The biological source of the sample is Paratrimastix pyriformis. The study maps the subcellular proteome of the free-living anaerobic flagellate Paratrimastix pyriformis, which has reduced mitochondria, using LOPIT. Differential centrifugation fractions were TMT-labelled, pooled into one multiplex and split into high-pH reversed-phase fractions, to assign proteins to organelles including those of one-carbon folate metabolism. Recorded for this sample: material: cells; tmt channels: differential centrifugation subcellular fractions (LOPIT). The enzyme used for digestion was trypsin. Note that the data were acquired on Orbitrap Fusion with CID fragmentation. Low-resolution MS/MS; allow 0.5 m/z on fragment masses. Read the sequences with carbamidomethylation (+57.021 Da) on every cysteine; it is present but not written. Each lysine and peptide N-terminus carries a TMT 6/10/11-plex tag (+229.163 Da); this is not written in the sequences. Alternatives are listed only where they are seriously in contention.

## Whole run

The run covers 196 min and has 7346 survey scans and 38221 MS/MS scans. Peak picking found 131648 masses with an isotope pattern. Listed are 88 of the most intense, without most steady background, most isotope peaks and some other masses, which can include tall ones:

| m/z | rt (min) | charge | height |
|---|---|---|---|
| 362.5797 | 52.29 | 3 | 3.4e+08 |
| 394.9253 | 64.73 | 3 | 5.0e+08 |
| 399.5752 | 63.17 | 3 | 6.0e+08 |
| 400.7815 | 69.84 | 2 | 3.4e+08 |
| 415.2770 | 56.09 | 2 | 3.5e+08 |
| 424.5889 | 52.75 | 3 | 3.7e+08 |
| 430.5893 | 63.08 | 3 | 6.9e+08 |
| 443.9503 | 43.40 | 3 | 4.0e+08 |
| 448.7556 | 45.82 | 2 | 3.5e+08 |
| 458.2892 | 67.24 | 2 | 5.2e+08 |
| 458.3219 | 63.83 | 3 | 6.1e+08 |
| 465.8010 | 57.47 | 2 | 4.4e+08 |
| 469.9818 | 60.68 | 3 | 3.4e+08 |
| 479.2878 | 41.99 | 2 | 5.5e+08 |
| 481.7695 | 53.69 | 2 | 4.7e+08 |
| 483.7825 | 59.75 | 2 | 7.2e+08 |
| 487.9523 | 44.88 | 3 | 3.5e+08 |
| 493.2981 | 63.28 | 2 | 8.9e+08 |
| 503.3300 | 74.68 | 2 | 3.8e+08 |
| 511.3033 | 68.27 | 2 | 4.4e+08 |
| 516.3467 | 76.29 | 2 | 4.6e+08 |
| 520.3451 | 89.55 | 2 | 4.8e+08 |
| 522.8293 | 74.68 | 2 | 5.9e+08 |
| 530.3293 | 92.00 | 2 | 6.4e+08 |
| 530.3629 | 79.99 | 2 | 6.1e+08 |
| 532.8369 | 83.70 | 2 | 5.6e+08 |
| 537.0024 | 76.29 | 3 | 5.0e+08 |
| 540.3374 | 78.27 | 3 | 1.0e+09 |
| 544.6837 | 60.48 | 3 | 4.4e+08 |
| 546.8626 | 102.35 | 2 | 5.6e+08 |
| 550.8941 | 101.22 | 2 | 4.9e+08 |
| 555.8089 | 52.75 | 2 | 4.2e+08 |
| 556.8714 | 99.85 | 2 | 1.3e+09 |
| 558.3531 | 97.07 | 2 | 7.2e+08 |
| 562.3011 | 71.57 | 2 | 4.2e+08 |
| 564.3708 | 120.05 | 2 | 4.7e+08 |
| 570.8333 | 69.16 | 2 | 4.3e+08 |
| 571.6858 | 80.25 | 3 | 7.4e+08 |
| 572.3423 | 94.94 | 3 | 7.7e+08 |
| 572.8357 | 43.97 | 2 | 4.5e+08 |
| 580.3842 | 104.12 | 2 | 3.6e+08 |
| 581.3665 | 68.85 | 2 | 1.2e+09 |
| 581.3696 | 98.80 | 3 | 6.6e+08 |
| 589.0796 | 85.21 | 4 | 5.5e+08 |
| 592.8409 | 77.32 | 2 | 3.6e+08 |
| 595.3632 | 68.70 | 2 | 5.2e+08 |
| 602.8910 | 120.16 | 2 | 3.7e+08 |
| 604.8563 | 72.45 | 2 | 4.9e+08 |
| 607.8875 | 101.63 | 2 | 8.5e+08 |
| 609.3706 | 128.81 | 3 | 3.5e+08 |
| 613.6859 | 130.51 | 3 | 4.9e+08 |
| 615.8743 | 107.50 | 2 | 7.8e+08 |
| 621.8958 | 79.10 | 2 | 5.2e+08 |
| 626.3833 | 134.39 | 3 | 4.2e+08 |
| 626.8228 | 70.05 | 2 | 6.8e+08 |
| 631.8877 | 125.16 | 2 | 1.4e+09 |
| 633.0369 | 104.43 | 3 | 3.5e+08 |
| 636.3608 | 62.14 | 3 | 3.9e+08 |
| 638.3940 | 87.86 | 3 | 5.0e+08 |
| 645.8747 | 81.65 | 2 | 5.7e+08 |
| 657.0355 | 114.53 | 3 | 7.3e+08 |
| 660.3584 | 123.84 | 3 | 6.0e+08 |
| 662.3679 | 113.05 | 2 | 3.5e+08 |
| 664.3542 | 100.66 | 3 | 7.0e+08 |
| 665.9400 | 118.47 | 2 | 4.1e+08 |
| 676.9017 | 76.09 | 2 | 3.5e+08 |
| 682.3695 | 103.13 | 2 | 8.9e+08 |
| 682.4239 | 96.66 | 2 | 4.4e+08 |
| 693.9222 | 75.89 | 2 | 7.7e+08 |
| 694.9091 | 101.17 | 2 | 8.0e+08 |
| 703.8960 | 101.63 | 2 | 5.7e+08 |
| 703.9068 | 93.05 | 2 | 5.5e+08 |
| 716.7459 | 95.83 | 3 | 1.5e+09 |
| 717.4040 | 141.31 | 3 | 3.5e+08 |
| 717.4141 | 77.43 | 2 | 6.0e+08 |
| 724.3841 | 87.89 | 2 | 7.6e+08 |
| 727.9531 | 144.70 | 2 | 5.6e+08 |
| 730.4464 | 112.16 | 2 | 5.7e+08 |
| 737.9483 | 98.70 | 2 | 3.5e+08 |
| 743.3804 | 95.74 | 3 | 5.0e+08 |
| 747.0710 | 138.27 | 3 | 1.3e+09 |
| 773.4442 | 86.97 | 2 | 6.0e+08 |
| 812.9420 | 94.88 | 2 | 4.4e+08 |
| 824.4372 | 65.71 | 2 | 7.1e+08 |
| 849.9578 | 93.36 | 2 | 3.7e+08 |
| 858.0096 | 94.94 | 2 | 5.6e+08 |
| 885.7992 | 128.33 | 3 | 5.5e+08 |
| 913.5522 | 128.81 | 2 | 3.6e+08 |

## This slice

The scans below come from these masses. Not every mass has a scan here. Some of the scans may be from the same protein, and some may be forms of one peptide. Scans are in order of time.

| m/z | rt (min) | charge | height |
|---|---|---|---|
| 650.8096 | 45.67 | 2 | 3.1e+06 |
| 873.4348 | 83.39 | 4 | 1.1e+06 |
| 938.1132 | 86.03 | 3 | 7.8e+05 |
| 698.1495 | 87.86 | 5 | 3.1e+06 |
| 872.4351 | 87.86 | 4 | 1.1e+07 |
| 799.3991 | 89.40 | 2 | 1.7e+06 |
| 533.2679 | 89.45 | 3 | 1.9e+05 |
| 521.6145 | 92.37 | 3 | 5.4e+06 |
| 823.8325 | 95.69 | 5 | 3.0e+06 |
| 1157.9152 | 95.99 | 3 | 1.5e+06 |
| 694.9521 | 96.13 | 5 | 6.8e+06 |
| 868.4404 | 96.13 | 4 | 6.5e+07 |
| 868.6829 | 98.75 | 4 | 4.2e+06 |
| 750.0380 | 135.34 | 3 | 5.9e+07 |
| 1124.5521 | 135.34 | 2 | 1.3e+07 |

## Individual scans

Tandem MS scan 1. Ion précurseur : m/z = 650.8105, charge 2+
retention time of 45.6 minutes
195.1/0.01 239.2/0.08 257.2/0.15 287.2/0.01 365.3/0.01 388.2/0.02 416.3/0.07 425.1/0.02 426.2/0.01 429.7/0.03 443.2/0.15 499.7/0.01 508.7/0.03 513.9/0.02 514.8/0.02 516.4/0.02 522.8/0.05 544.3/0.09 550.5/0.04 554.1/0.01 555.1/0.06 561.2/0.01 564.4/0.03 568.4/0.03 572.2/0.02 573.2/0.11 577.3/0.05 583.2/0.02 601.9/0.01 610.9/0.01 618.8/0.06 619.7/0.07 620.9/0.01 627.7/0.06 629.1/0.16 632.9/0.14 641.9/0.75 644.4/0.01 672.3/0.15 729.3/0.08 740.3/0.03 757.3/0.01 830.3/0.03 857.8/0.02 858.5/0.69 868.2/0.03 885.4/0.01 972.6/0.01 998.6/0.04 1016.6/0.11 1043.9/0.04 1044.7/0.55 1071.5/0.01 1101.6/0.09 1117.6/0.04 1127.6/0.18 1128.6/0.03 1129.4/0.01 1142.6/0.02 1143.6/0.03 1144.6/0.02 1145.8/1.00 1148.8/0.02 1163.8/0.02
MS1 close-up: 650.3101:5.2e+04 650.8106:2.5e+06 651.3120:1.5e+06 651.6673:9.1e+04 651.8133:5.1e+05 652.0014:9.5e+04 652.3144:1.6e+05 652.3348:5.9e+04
Ions assigned: {"239.2": "y2-H2O", "257.2": "y2", "416.3": "b2", "443.2": "y3", "544.3": "b3", "629.1": "y5", "641.9": "parent-H2O 2+", "672.3": "b4", "729.3": "b5", "740.3": "y6-NH3", "858.5": "b6", "1016.6": "a7", "1044.7": "b7", "1117.6": "a8", "1127.6": "b8-H2O", "1145.8": "b8"}
Rank 1: GEQQGEWTH [99%]
Source protein: Calnexin 1 (PAPYR_8154, A0ABQ8UFE8)

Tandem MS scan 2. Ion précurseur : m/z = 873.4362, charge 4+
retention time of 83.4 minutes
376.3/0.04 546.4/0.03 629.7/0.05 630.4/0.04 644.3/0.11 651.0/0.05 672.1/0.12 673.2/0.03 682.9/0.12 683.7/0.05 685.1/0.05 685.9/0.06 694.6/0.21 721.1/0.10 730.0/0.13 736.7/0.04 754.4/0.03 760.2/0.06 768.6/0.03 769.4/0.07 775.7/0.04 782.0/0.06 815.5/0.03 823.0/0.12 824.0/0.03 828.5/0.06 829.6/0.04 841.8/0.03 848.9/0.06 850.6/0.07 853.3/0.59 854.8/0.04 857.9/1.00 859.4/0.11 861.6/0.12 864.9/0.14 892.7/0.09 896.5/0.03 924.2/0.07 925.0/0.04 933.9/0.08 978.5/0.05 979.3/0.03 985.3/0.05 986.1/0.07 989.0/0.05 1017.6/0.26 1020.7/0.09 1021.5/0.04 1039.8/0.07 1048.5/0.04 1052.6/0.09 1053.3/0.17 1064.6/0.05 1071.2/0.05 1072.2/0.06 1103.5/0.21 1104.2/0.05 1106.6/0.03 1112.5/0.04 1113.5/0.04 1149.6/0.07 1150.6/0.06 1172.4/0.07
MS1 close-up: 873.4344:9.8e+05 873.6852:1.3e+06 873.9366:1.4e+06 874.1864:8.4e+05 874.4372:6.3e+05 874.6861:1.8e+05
Ions assigned: {"376.3": "y1", "546.4": "y3", "644.3": "b9 2+ or a4", "682.9": "y8 2+", "694.6": "b10 2+", "721.1": "b11-H2O 2+", "730.0": "b11 2+ or y16-H2O 3+", "823.0": "b13 2+", "892.7": "y6", "896.5": "b14 2+", "924.2": "y12 2+", "1048.5": "b7", "1052.6": "y15 2+", "1103.5": "y16 2+", "1149.6": "b8", "1150.6": "b8 iso1"}
Rank 1: GEQQGEW(+3.99)THTAGEFYGDKDAQM(+15.99)GIK [80%]
Source protein: Calnexin 1 (PAPYR_8154, A0ABQ8UFE8), if the peptide is right

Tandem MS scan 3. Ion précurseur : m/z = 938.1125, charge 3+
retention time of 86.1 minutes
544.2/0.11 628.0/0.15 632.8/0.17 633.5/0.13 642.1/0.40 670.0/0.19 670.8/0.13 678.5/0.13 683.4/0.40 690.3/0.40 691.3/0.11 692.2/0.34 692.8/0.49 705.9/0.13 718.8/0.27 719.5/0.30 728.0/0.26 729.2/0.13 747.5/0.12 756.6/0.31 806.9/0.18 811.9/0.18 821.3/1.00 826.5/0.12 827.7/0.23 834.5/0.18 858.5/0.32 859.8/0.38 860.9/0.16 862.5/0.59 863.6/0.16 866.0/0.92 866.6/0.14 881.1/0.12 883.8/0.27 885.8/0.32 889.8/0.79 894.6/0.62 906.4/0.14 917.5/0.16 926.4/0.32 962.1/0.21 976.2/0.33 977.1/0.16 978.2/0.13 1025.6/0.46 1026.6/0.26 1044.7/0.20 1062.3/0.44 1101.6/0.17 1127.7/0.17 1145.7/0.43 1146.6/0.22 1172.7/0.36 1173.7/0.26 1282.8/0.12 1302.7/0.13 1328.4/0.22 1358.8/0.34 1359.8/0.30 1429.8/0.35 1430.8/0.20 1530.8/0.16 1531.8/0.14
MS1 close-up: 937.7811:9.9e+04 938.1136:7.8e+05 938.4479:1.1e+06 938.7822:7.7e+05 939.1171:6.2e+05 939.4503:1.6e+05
Against scan 1, the neutral mass is about 1511.71 Da heavier. Shared peaks include that scan's b3, b6, b7 and b8.
Ions assigned: {"544.2": "b3", "642.1": "b9 2+", "683.4": "b10-H2O 2+", "690.3": "y4", "691.3": "y4 iso1", "728.0": "b11 2+", "747.5": "b12-H2O 2+", "756.6": "b12 2+", "821.3": "b13 2+", "827.7": "b18 3+", "834.5": "y13 2+", "858.5": "b6", "862.5": "y6", "863.6": "y6 iso1", "866.0": "b19 3+", "889.8": "b20 3+", "894.6": "b14 2+", "976.2": "b15 2+", "1025.6": "y7", "1044.7": "b7", "1062.3": "b17 2+", "1145.7": "b8", "1146.6": "b8 iso1", "1172.7": "y8", "1173.7": "y8 iso1", "1282.8": "b9", "1358.8": "y10", "1359.8": "y10 iso1", "1429.8": "y11", "1430.8": "y11 iso1", "1530.8": "y12", "1531.8": "y12 iso1"}
Rank 1: GEQQGEWTHTAGEFYGDKDAQ [99%]
Source protein: Calnexin 1 (PAPYR_8154, A0ABQ8UFE8)

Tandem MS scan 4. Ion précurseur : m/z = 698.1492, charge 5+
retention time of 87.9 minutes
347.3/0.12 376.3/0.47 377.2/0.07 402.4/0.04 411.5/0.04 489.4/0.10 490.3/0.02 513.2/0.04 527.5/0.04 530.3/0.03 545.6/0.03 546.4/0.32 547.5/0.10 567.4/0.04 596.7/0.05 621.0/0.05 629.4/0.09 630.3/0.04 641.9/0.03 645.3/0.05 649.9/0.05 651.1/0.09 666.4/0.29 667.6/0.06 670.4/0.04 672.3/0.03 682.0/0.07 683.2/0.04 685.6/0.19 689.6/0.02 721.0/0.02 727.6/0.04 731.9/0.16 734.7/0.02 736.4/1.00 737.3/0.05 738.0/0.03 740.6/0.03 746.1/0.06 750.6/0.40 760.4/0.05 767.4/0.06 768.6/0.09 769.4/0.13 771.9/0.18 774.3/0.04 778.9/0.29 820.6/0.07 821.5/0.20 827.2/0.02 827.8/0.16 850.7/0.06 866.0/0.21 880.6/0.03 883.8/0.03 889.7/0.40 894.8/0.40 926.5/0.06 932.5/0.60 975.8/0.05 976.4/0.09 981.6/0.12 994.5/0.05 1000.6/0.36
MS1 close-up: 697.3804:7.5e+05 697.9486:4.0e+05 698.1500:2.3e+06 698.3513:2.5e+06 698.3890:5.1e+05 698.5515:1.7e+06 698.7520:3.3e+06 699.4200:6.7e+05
Compared with scan 3, the neutral mass is about 674.39 Da heavier. The peaks in common include scan 3's b14 2+, b18 3+, b19 3+ and b20 3+.
Ions assigned: {"347.3": "y4 2+", "376.3": "y1", "377.2": "y1 iso1", "489.4": "y2", "490.3": "y2 iso1", "546.4": "y3", "547.5": "y3 iso1", "672.3": "b4", "821.5": "y5", "827.8": "b18 3+", "866.0": "b19 3+", "889.7": "b20 3+", "894.8": "b14 2+", "932.5": "b21 3+"}
Rank 1: GEQQGEWTHTAGEFYGDKDAQM(+15.99)GIK [99%]
Source protein: Calnexin 1 (PAPYR_8154, A0ABQ8UFE8)

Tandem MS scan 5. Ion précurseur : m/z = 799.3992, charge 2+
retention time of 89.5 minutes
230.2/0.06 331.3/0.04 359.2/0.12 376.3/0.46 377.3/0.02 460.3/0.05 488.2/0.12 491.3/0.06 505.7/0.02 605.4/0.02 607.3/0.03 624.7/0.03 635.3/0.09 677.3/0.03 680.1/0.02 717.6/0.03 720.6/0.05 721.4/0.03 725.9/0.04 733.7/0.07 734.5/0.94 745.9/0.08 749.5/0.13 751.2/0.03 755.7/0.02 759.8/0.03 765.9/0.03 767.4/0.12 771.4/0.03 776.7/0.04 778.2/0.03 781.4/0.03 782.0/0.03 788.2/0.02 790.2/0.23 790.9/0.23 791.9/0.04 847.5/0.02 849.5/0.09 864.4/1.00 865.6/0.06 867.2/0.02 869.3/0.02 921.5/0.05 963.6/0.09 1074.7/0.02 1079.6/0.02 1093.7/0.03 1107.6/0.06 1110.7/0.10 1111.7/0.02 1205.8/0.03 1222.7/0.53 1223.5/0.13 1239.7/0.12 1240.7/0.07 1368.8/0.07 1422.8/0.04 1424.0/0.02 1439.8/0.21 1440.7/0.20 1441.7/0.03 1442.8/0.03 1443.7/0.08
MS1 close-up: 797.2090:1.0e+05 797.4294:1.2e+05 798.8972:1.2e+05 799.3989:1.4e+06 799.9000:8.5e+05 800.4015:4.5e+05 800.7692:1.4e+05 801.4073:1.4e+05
Ions assigned: {"331.3": "a1", "359.2": "b1", "376.3": "y1", "377.3": "y1 iso1", "460.3": "a2", "488.2": "b2", "491.3": "y2", "607.3": "a3", "635.3": "b3", "677.3": "y3", "717.6": "y4-NH3", "734.5": "y4", "749.5": "b4", "790.2": "parent-H2O 2+", "847.5": "b5-NH3", "849.5": "y5", "864.4": "b5", "921.5": "b6", "963.6": "y6", "1079.6": "a7", "1093.7": "y7-NH3", "1107.6": "b7", "1110.7": "y7", "1111.7": "y7 iso1", "1222.7": "b8", "1223.5": "b8 iso1", "1239.7": "y8", "1240.7": "y8 iso1"}
Rank 1: EEFNDGWDK [99%]
Source protein: Calnexin 1 (PAPYR_8154, A0ABQ8UFE8)

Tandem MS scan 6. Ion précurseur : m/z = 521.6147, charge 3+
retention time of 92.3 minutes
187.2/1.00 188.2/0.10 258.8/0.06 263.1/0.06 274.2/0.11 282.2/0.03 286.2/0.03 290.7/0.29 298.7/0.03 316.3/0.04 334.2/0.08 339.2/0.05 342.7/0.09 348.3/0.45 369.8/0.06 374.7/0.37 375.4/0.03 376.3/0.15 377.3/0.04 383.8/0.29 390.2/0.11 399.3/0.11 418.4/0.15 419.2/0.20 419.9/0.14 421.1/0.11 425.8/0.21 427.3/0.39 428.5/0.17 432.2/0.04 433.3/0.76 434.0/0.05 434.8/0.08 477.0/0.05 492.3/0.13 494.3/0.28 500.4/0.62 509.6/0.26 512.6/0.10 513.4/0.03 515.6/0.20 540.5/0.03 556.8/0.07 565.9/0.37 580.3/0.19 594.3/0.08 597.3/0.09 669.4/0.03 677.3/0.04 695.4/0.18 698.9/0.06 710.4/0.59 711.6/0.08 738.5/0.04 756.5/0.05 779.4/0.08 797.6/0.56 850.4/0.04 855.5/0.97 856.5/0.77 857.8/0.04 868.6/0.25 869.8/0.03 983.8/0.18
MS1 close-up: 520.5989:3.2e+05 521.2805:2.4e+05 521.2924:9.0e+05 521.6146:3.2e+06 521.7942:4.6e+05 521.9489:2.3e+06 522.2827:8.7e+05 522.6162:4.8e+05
Ions assigned: {"290.7": "y3 2+", "348.3": "y4 2+", "374.7": "y5-H2O 2+", "376.3": "y1", "377.3": "b1", "383.8": "y5 2+", "390.2": "b5-H2O 2+", "399.3": "b5 2+", "418.4": "y6-H2O 2+", "425.8": "b6-H2O 2+", "427.3": "y6 2+", "433.3": "y2", "434.8": "b6 2+", "492.3": "b7 2+", "512.6": "y8 2+", "540.5": "b2", "556.8": "b8-H2O 2+", "565.9": "b8 2+", "580.3": "y3", "597.3": "b3", "695.4": "y4", "710.4": "b4", "779.4": "b5-H2O", "797.6": "b5", "868.6": "b6"}
Rank 1: FYGISADM(+15.99)GK [99%]
Source protein: Calnexin 1 (PAPYR_8154, A0ABQ8UFE8)

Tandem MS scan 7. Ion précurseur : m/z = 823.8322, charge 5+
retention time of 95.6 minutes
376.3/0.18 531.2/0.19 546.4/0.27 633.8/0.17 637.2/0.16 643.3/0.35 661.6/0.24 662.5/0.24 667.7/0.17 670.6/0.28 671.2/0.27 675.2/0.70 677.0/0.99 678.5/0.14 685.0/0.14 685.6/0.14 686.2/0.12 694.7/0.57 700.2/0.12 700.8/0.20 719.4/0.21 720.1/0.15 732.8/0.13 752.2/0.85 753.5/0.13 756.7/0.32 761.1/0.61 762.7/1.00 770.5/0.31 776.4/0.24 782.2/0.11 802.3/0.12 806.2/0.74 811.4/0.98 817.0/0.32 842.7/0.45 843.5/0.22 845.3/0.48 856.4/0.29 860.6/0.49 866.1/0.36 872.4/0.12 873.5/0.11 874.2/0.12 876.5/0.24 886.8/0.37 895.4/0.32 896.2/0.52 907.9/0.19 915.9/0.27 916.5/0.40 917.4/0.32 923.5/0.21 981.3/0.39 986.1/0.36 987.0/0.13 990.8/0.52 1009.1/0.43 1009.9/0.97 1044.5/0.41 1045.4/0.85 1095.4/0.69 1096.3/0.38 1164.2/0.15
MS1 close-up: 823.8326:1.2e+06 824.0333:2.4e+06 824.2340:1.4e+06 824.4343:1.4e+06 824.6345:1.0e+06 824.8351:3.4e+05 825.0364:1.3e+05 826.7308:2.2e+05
Ions assigned: {"376.3": "y1", "546.4": "y3", "677.0": "b14 3+", "752.2": "b10 2+", "761.1": "y10 2+", "762.7": "b17 3+", "776.4": "y17 3+", "842.7": "y11 2+", "845.3": "b11 2+", "876.5": "y6", "895.4": "b12 2+", "923.5": "b21 3+", "1009.1": "y14 2+", "1044.5": "y15 2+", "1095.4": "y16 2+"}
Rank 1: SSLKGEQQGEWTHTAGEFYGDKDAQMGIK [99%]
Source protein: Calnexin 1 (PAPYR_8154, A0ABQ8UFE8)

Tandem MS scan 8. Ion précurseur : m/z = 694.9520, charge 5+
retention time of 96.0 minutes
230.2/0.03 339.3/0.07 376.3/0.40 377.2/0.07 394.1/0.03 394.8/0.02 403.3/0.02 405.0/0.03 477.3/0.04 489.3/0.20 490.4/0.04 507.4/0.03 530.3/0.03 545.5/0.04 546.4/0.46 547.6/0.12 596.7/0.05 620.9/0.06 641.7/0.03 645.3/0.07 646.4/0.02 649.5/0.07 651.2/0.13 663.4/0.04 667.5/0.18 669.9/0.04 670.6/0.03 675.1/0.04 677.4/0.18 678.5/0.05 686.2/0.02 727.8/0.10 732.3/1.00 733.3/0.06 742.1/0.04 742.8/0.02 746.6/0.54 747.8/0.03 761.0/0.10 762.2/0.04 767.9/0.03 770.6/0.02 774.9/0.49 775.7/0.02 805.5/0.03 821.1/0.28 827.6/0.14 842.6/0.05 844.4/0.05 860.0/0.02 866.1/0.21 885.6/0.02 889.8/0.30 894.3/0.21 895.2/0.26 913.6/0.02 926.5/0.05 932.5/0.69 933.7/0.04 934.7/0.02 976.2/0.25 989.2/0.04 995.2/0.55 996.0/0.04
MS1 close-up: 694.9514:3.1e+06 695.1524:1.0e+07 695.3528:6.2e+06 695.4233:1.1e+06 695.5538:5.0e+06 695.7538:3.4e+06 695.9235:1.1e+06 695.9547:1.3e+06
Against scan 4, this peptide measures about 15.99 Da lighter. Recurring here: that scan's b18 3+, b20 3+, b21 3+, y1, y2 and y3. Moved by the same mass: that scan's y5 to 805.5.
Ions assigned: {"376.3": "y1", "377.2": "y1 iso1", "489.3": "y2", "490.4": "y2 iso1", "546.4": "y3", "547.6": "y3 iso1", "677.4": "y4", "678.5": "y4 iso1", "727.8": "b11 2+", "732.3": "y9 2+", "761.0": "y10 2+", "805.5": "y5", "821.1": "b13 2+", "827.6": "b18 3+", "866.1": "b19 3+ or y19-H2O 3+", "889.8": "b20 3+", "894.3": "b14 2+", "932.5": "b21 3+", "976.2": "b15 2+", "995.2": "b23 3+"}
Rank 1: GEQQGEWTHTAGEFYGDKDAQMGIK [99%]
Source protein: Calnexin 1 (PAPYR_8154, A0ABQ8UFE8)

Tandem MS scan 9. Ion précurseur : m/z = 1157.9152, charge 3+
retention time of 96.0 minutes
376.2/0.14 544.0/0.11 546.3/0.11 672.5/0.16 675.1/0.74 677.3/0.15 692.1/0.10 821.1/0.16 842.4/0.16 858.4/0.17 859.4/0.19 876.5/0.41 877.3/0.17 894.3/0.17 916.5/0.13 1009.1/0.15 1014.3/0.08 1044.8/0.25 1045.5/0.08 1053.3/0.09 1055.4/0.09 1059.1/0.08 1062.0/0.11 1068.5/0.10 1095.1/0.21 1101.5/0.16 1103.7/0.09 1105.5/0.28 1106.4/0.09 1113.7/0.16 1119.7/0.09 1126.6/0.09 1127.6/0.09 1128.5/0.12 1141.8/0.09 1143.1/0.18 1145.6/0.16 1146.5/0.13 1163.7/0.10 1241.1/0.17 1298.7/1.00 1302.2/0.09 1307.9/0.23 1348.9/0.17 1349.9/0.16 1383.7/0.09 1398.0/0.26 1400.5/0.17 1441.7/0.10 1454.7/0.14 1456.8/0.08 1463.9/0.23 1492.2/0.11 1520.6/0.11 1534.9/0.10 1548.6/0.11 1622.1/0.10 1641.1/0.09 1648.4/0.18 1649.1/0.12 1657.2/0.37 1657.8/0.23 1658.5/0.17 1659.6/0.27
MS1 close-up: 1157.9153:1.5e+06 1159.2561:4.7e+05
Ions assigned: {"376.2": "y1", "672.5": "b4", "675.1": "y8 2+", "677.3": "y4", "821.1": "b13 2+", "858.4": "b6", "876.5": "y6", "1009.1": "y14 2+", "1044.8": "y15 2+", "1062.0": "b17 2+", "1095.1": "y16 2+", "1127.6": "b8-H2O", "1145.6": "b8", "1146.5": "b8 iso1", "1163.7": "y17 2+", "1348.9": "y8", "1349.9": "y8 iso1", "1383.7": "b10", "1398.0": "b21 2+", "1400.5": "y21 2+", "1463.9": "y9", "1548.6": "b24 2+"}
Rank 1: GEQQGEWTHTAGEFYGDKDAQMGIK at M+1 [98%]
Source protein: Calnexin 1 (PAPYR_8154, A0ABQ8UFE8)

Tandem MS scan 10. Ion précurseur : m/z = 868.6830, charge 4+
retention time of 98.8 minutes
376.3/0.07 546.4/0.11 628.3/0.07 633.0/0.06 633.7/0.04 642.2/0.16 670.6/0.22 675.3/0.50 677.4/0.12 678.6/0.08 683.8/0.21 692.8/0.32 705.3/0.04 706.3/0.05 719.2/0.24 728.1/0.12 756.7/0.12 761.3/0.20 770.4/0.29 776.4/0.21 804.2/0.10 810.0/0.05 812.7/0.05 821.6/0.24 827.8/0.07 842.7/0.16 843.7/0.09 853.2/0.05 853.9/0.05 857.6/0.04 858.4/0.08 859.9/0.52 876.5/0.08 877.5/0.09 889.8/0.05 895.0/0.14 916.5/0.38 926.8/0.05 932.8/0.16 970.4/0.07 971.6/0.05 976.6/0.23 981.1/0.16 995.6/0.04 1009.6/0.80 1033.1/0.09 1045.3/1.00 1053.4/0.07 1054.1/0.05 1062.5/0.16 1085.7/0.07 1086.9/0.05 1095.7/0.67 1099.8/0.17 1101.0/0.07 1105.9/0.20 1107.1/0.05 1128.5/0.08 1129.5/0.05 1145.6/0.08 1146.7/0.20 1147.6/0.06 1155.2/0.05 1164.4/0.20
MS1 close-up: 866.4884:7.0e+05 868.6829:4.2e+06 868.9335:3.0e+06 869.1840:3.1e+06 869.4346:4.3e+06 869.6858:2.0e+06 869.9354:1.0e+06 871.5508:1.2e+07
Ions assigned: {"376.3": "y1", "546.4": "y3", "642.2": "b9 2+", "675.3": "y8 2+", "677.4": "y4", "692.8": "b10 2+", "756.7": "b12 2+", "761.3": "y10 2+", "776.4": "y17 3+", "821.6": "b13 2+", "842.7": "y11 2+", "876.5": "y6", "895.0": "b14 2+", "932.8": "b21 3+", "976.6": "b15 2+", "1033.1": "b24 3+", "1062.5": "b17 2+", "1128.5": "b8-H2O", "1146.7": "b8", "1147.6": "b8 iso1"}
Rank 1: GEQQ(+0.98)GEWTHTAGEFYGDKDAQMGIK [40%]; else GEQ(+0.98)QGEWTHTAGEFYGDKDAQMGIK [35%]; else GEQQGEWTHTAGEFYGDKDAQ(+0.98)MGIK [10%]
Source protein: Calnexin 1 (PAPYR_8154, A0ABQ8UFE8)

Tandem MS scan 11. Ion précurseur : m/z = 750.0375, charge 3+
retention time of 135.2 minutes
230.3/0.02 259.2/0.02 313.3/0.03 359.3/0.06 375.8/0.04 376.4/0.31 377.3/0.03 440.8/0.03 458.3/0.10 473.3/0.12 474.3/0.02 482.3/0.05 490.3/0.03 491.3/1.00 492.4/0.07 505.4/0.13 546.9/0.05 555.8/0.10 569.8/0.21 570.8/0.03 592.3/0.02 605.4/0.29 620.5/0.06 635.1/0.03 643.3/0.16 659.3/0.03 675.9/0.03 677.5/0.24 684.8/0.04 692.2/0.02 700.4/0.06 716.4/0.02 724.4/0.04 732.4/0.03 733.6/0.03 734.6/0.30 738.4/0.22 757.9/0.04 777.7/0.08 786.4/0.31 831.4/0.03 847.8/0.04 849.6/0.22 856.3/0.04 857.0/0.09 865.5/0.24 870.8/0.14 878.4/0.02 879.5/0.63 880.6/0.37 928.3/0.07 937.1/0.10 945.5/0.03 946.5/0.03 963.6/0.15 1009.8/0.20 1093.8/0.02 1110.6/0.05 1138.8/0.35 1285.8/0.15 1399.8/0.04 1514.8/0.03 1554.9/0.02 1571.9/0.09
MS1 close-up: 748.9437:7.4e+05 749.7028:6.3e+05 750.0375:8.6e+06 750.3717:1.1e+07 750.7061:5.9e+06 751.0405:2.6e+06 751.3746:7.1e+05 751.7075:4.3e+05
Relative to scan 5, the neutral mass is about 650.31 Da heavier. Shared peaks include scan 5's b1, y1, y2, y3, y4, y5, y6 and y7. Shifted by that mass: scan 5's b2 to 1138.8 (b7 here), b3 to 1285.8 (b8 here), b4 to 1399.8 (b9 here), b5 to 1514.8 (b10 here), b6 to 1571.9 (b11 here).
Ions assigned: {"359.3": "b1", "376.4": "y1", "377.3": "y1 iso1", "458.3": "b2", "482.3": "y6 2+", "491.3": "y2", "492.4": "y2 iso1", "505.4": "b6 2+", "546.9": "y7-H2O 2+", "555.8": "y7 2+", "569.8": "b7 2+", "605.4": "b3", "620.5": "y8 2+", "643.3": "b8 2+", "677.5": "y3", "684.8": "y9 2+", "700.4": "b9 2+", "734.6": "y4", "757.9": "b10 2+", "777.7": "b11-H2O 2+", "786.4": "b11 2+", "849.6": "y5", "870.8": "b12-H2O 2+", "879.5": "b12 2+", "963.6": "y6", "1009.8": "b6", "1110.6": "y7", "1138.8": "b7", "1285.8": "b8", "1399.8": "b9", "1514.8": "b10", "1554.9": "b11-NH3", "1571.9": "b11"}
Rank 1: EVFFQEEFNDGWDK [99%]
Source protein: Calnexin 1 (PAPYR_8154, A0ABQ8UFE8)

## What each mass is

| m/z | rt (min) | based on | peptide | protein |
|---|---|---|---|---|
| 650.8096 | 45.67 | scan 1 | GEQQGEWTH | Calnexin 1 (A0ABQ8UFE8) |
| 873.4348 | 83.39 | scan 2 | GEQQGEW(+3.99)THTAGEFYGDKDAQM(+15.99)GIK (uncertain) | Calnexin 1 (A0ABQ8UFE8), if the peptide is right |
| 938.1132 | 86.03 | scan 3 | GEQQGEWTHTAGEFYGDKDAQ | Calnexin 1 (A0ABQ8UFE8) |
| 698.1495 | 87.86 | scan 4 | GEQQGEWTHTAGEFYGDKDAQM(+15.99)GIK | Calnexin 1 (A0ABQ8UFE8) |
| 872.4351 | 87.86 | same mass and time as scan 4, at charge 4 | GEQQGEWTHTAGEFYGDKDAQM(+15.99)GIK | Calnexin 1 (A0ABQ8UFE8) |
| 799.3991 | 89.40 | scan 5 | EEFNDGWDK | Calnexin 1 (A0ABQ8UFE8) |
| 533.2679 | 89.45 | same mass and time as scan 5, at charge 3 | EEFNDGWDK | Calnexin 1 (A0ABQ8UFE8) |
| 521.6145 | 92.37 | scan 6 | FYGISADM(+15.99)GK | Calnexin 1 (A0ABQ8UFE8) |
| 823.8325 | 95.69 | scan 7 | SSLKGEQQGEWTHTAGEFYGDKDAQMGIK | Calnexin 1 (A0ABQ8UFE8) |
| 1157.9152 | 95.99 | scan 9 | GEQQGEWTHTAGEFYGDKDAQMGIK at M+1 | Calnexin 1 (A0ABQ8UFE8) |
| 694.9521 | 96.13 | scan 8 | GEQQGEWTHTAGEFYGDKDAQMGIK | Calnexin 1 (A0ABQ8UFE8) |
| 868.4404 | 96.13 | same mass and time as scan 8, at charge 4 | GEQQGEWTHTAGEFYGDKDAQMGIK | Calnexin 1 (A0ABQ8UFE8) |
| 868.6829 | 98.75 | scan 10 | GEQQ(+0.98)GEWTHTAGEFYGDKDAQMGIK (site uncertain) | Calnexin 1 (A0ABQ8UFE8) |
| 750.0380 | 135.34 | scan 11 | EVFFQEEFNDGWDK | Calnexin 1 (A0ABQ8UFE8) |
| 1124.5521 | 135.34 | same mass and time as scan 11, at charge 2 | EVFFQEEFNDGWDK | Calnexin 1 (A0ABQ8UFE8) |

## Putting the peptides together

- Scans 1, 3, 4, 5, 6, 7, 8, 9, 10 and 11: 7 peptides of Calnexin 1 (PAPYR_8154, A0ABQ8UFE8). These scans cover residues 59-72, 77-105 and 112-121 of its 877 residues. Scan 2 may belong here too.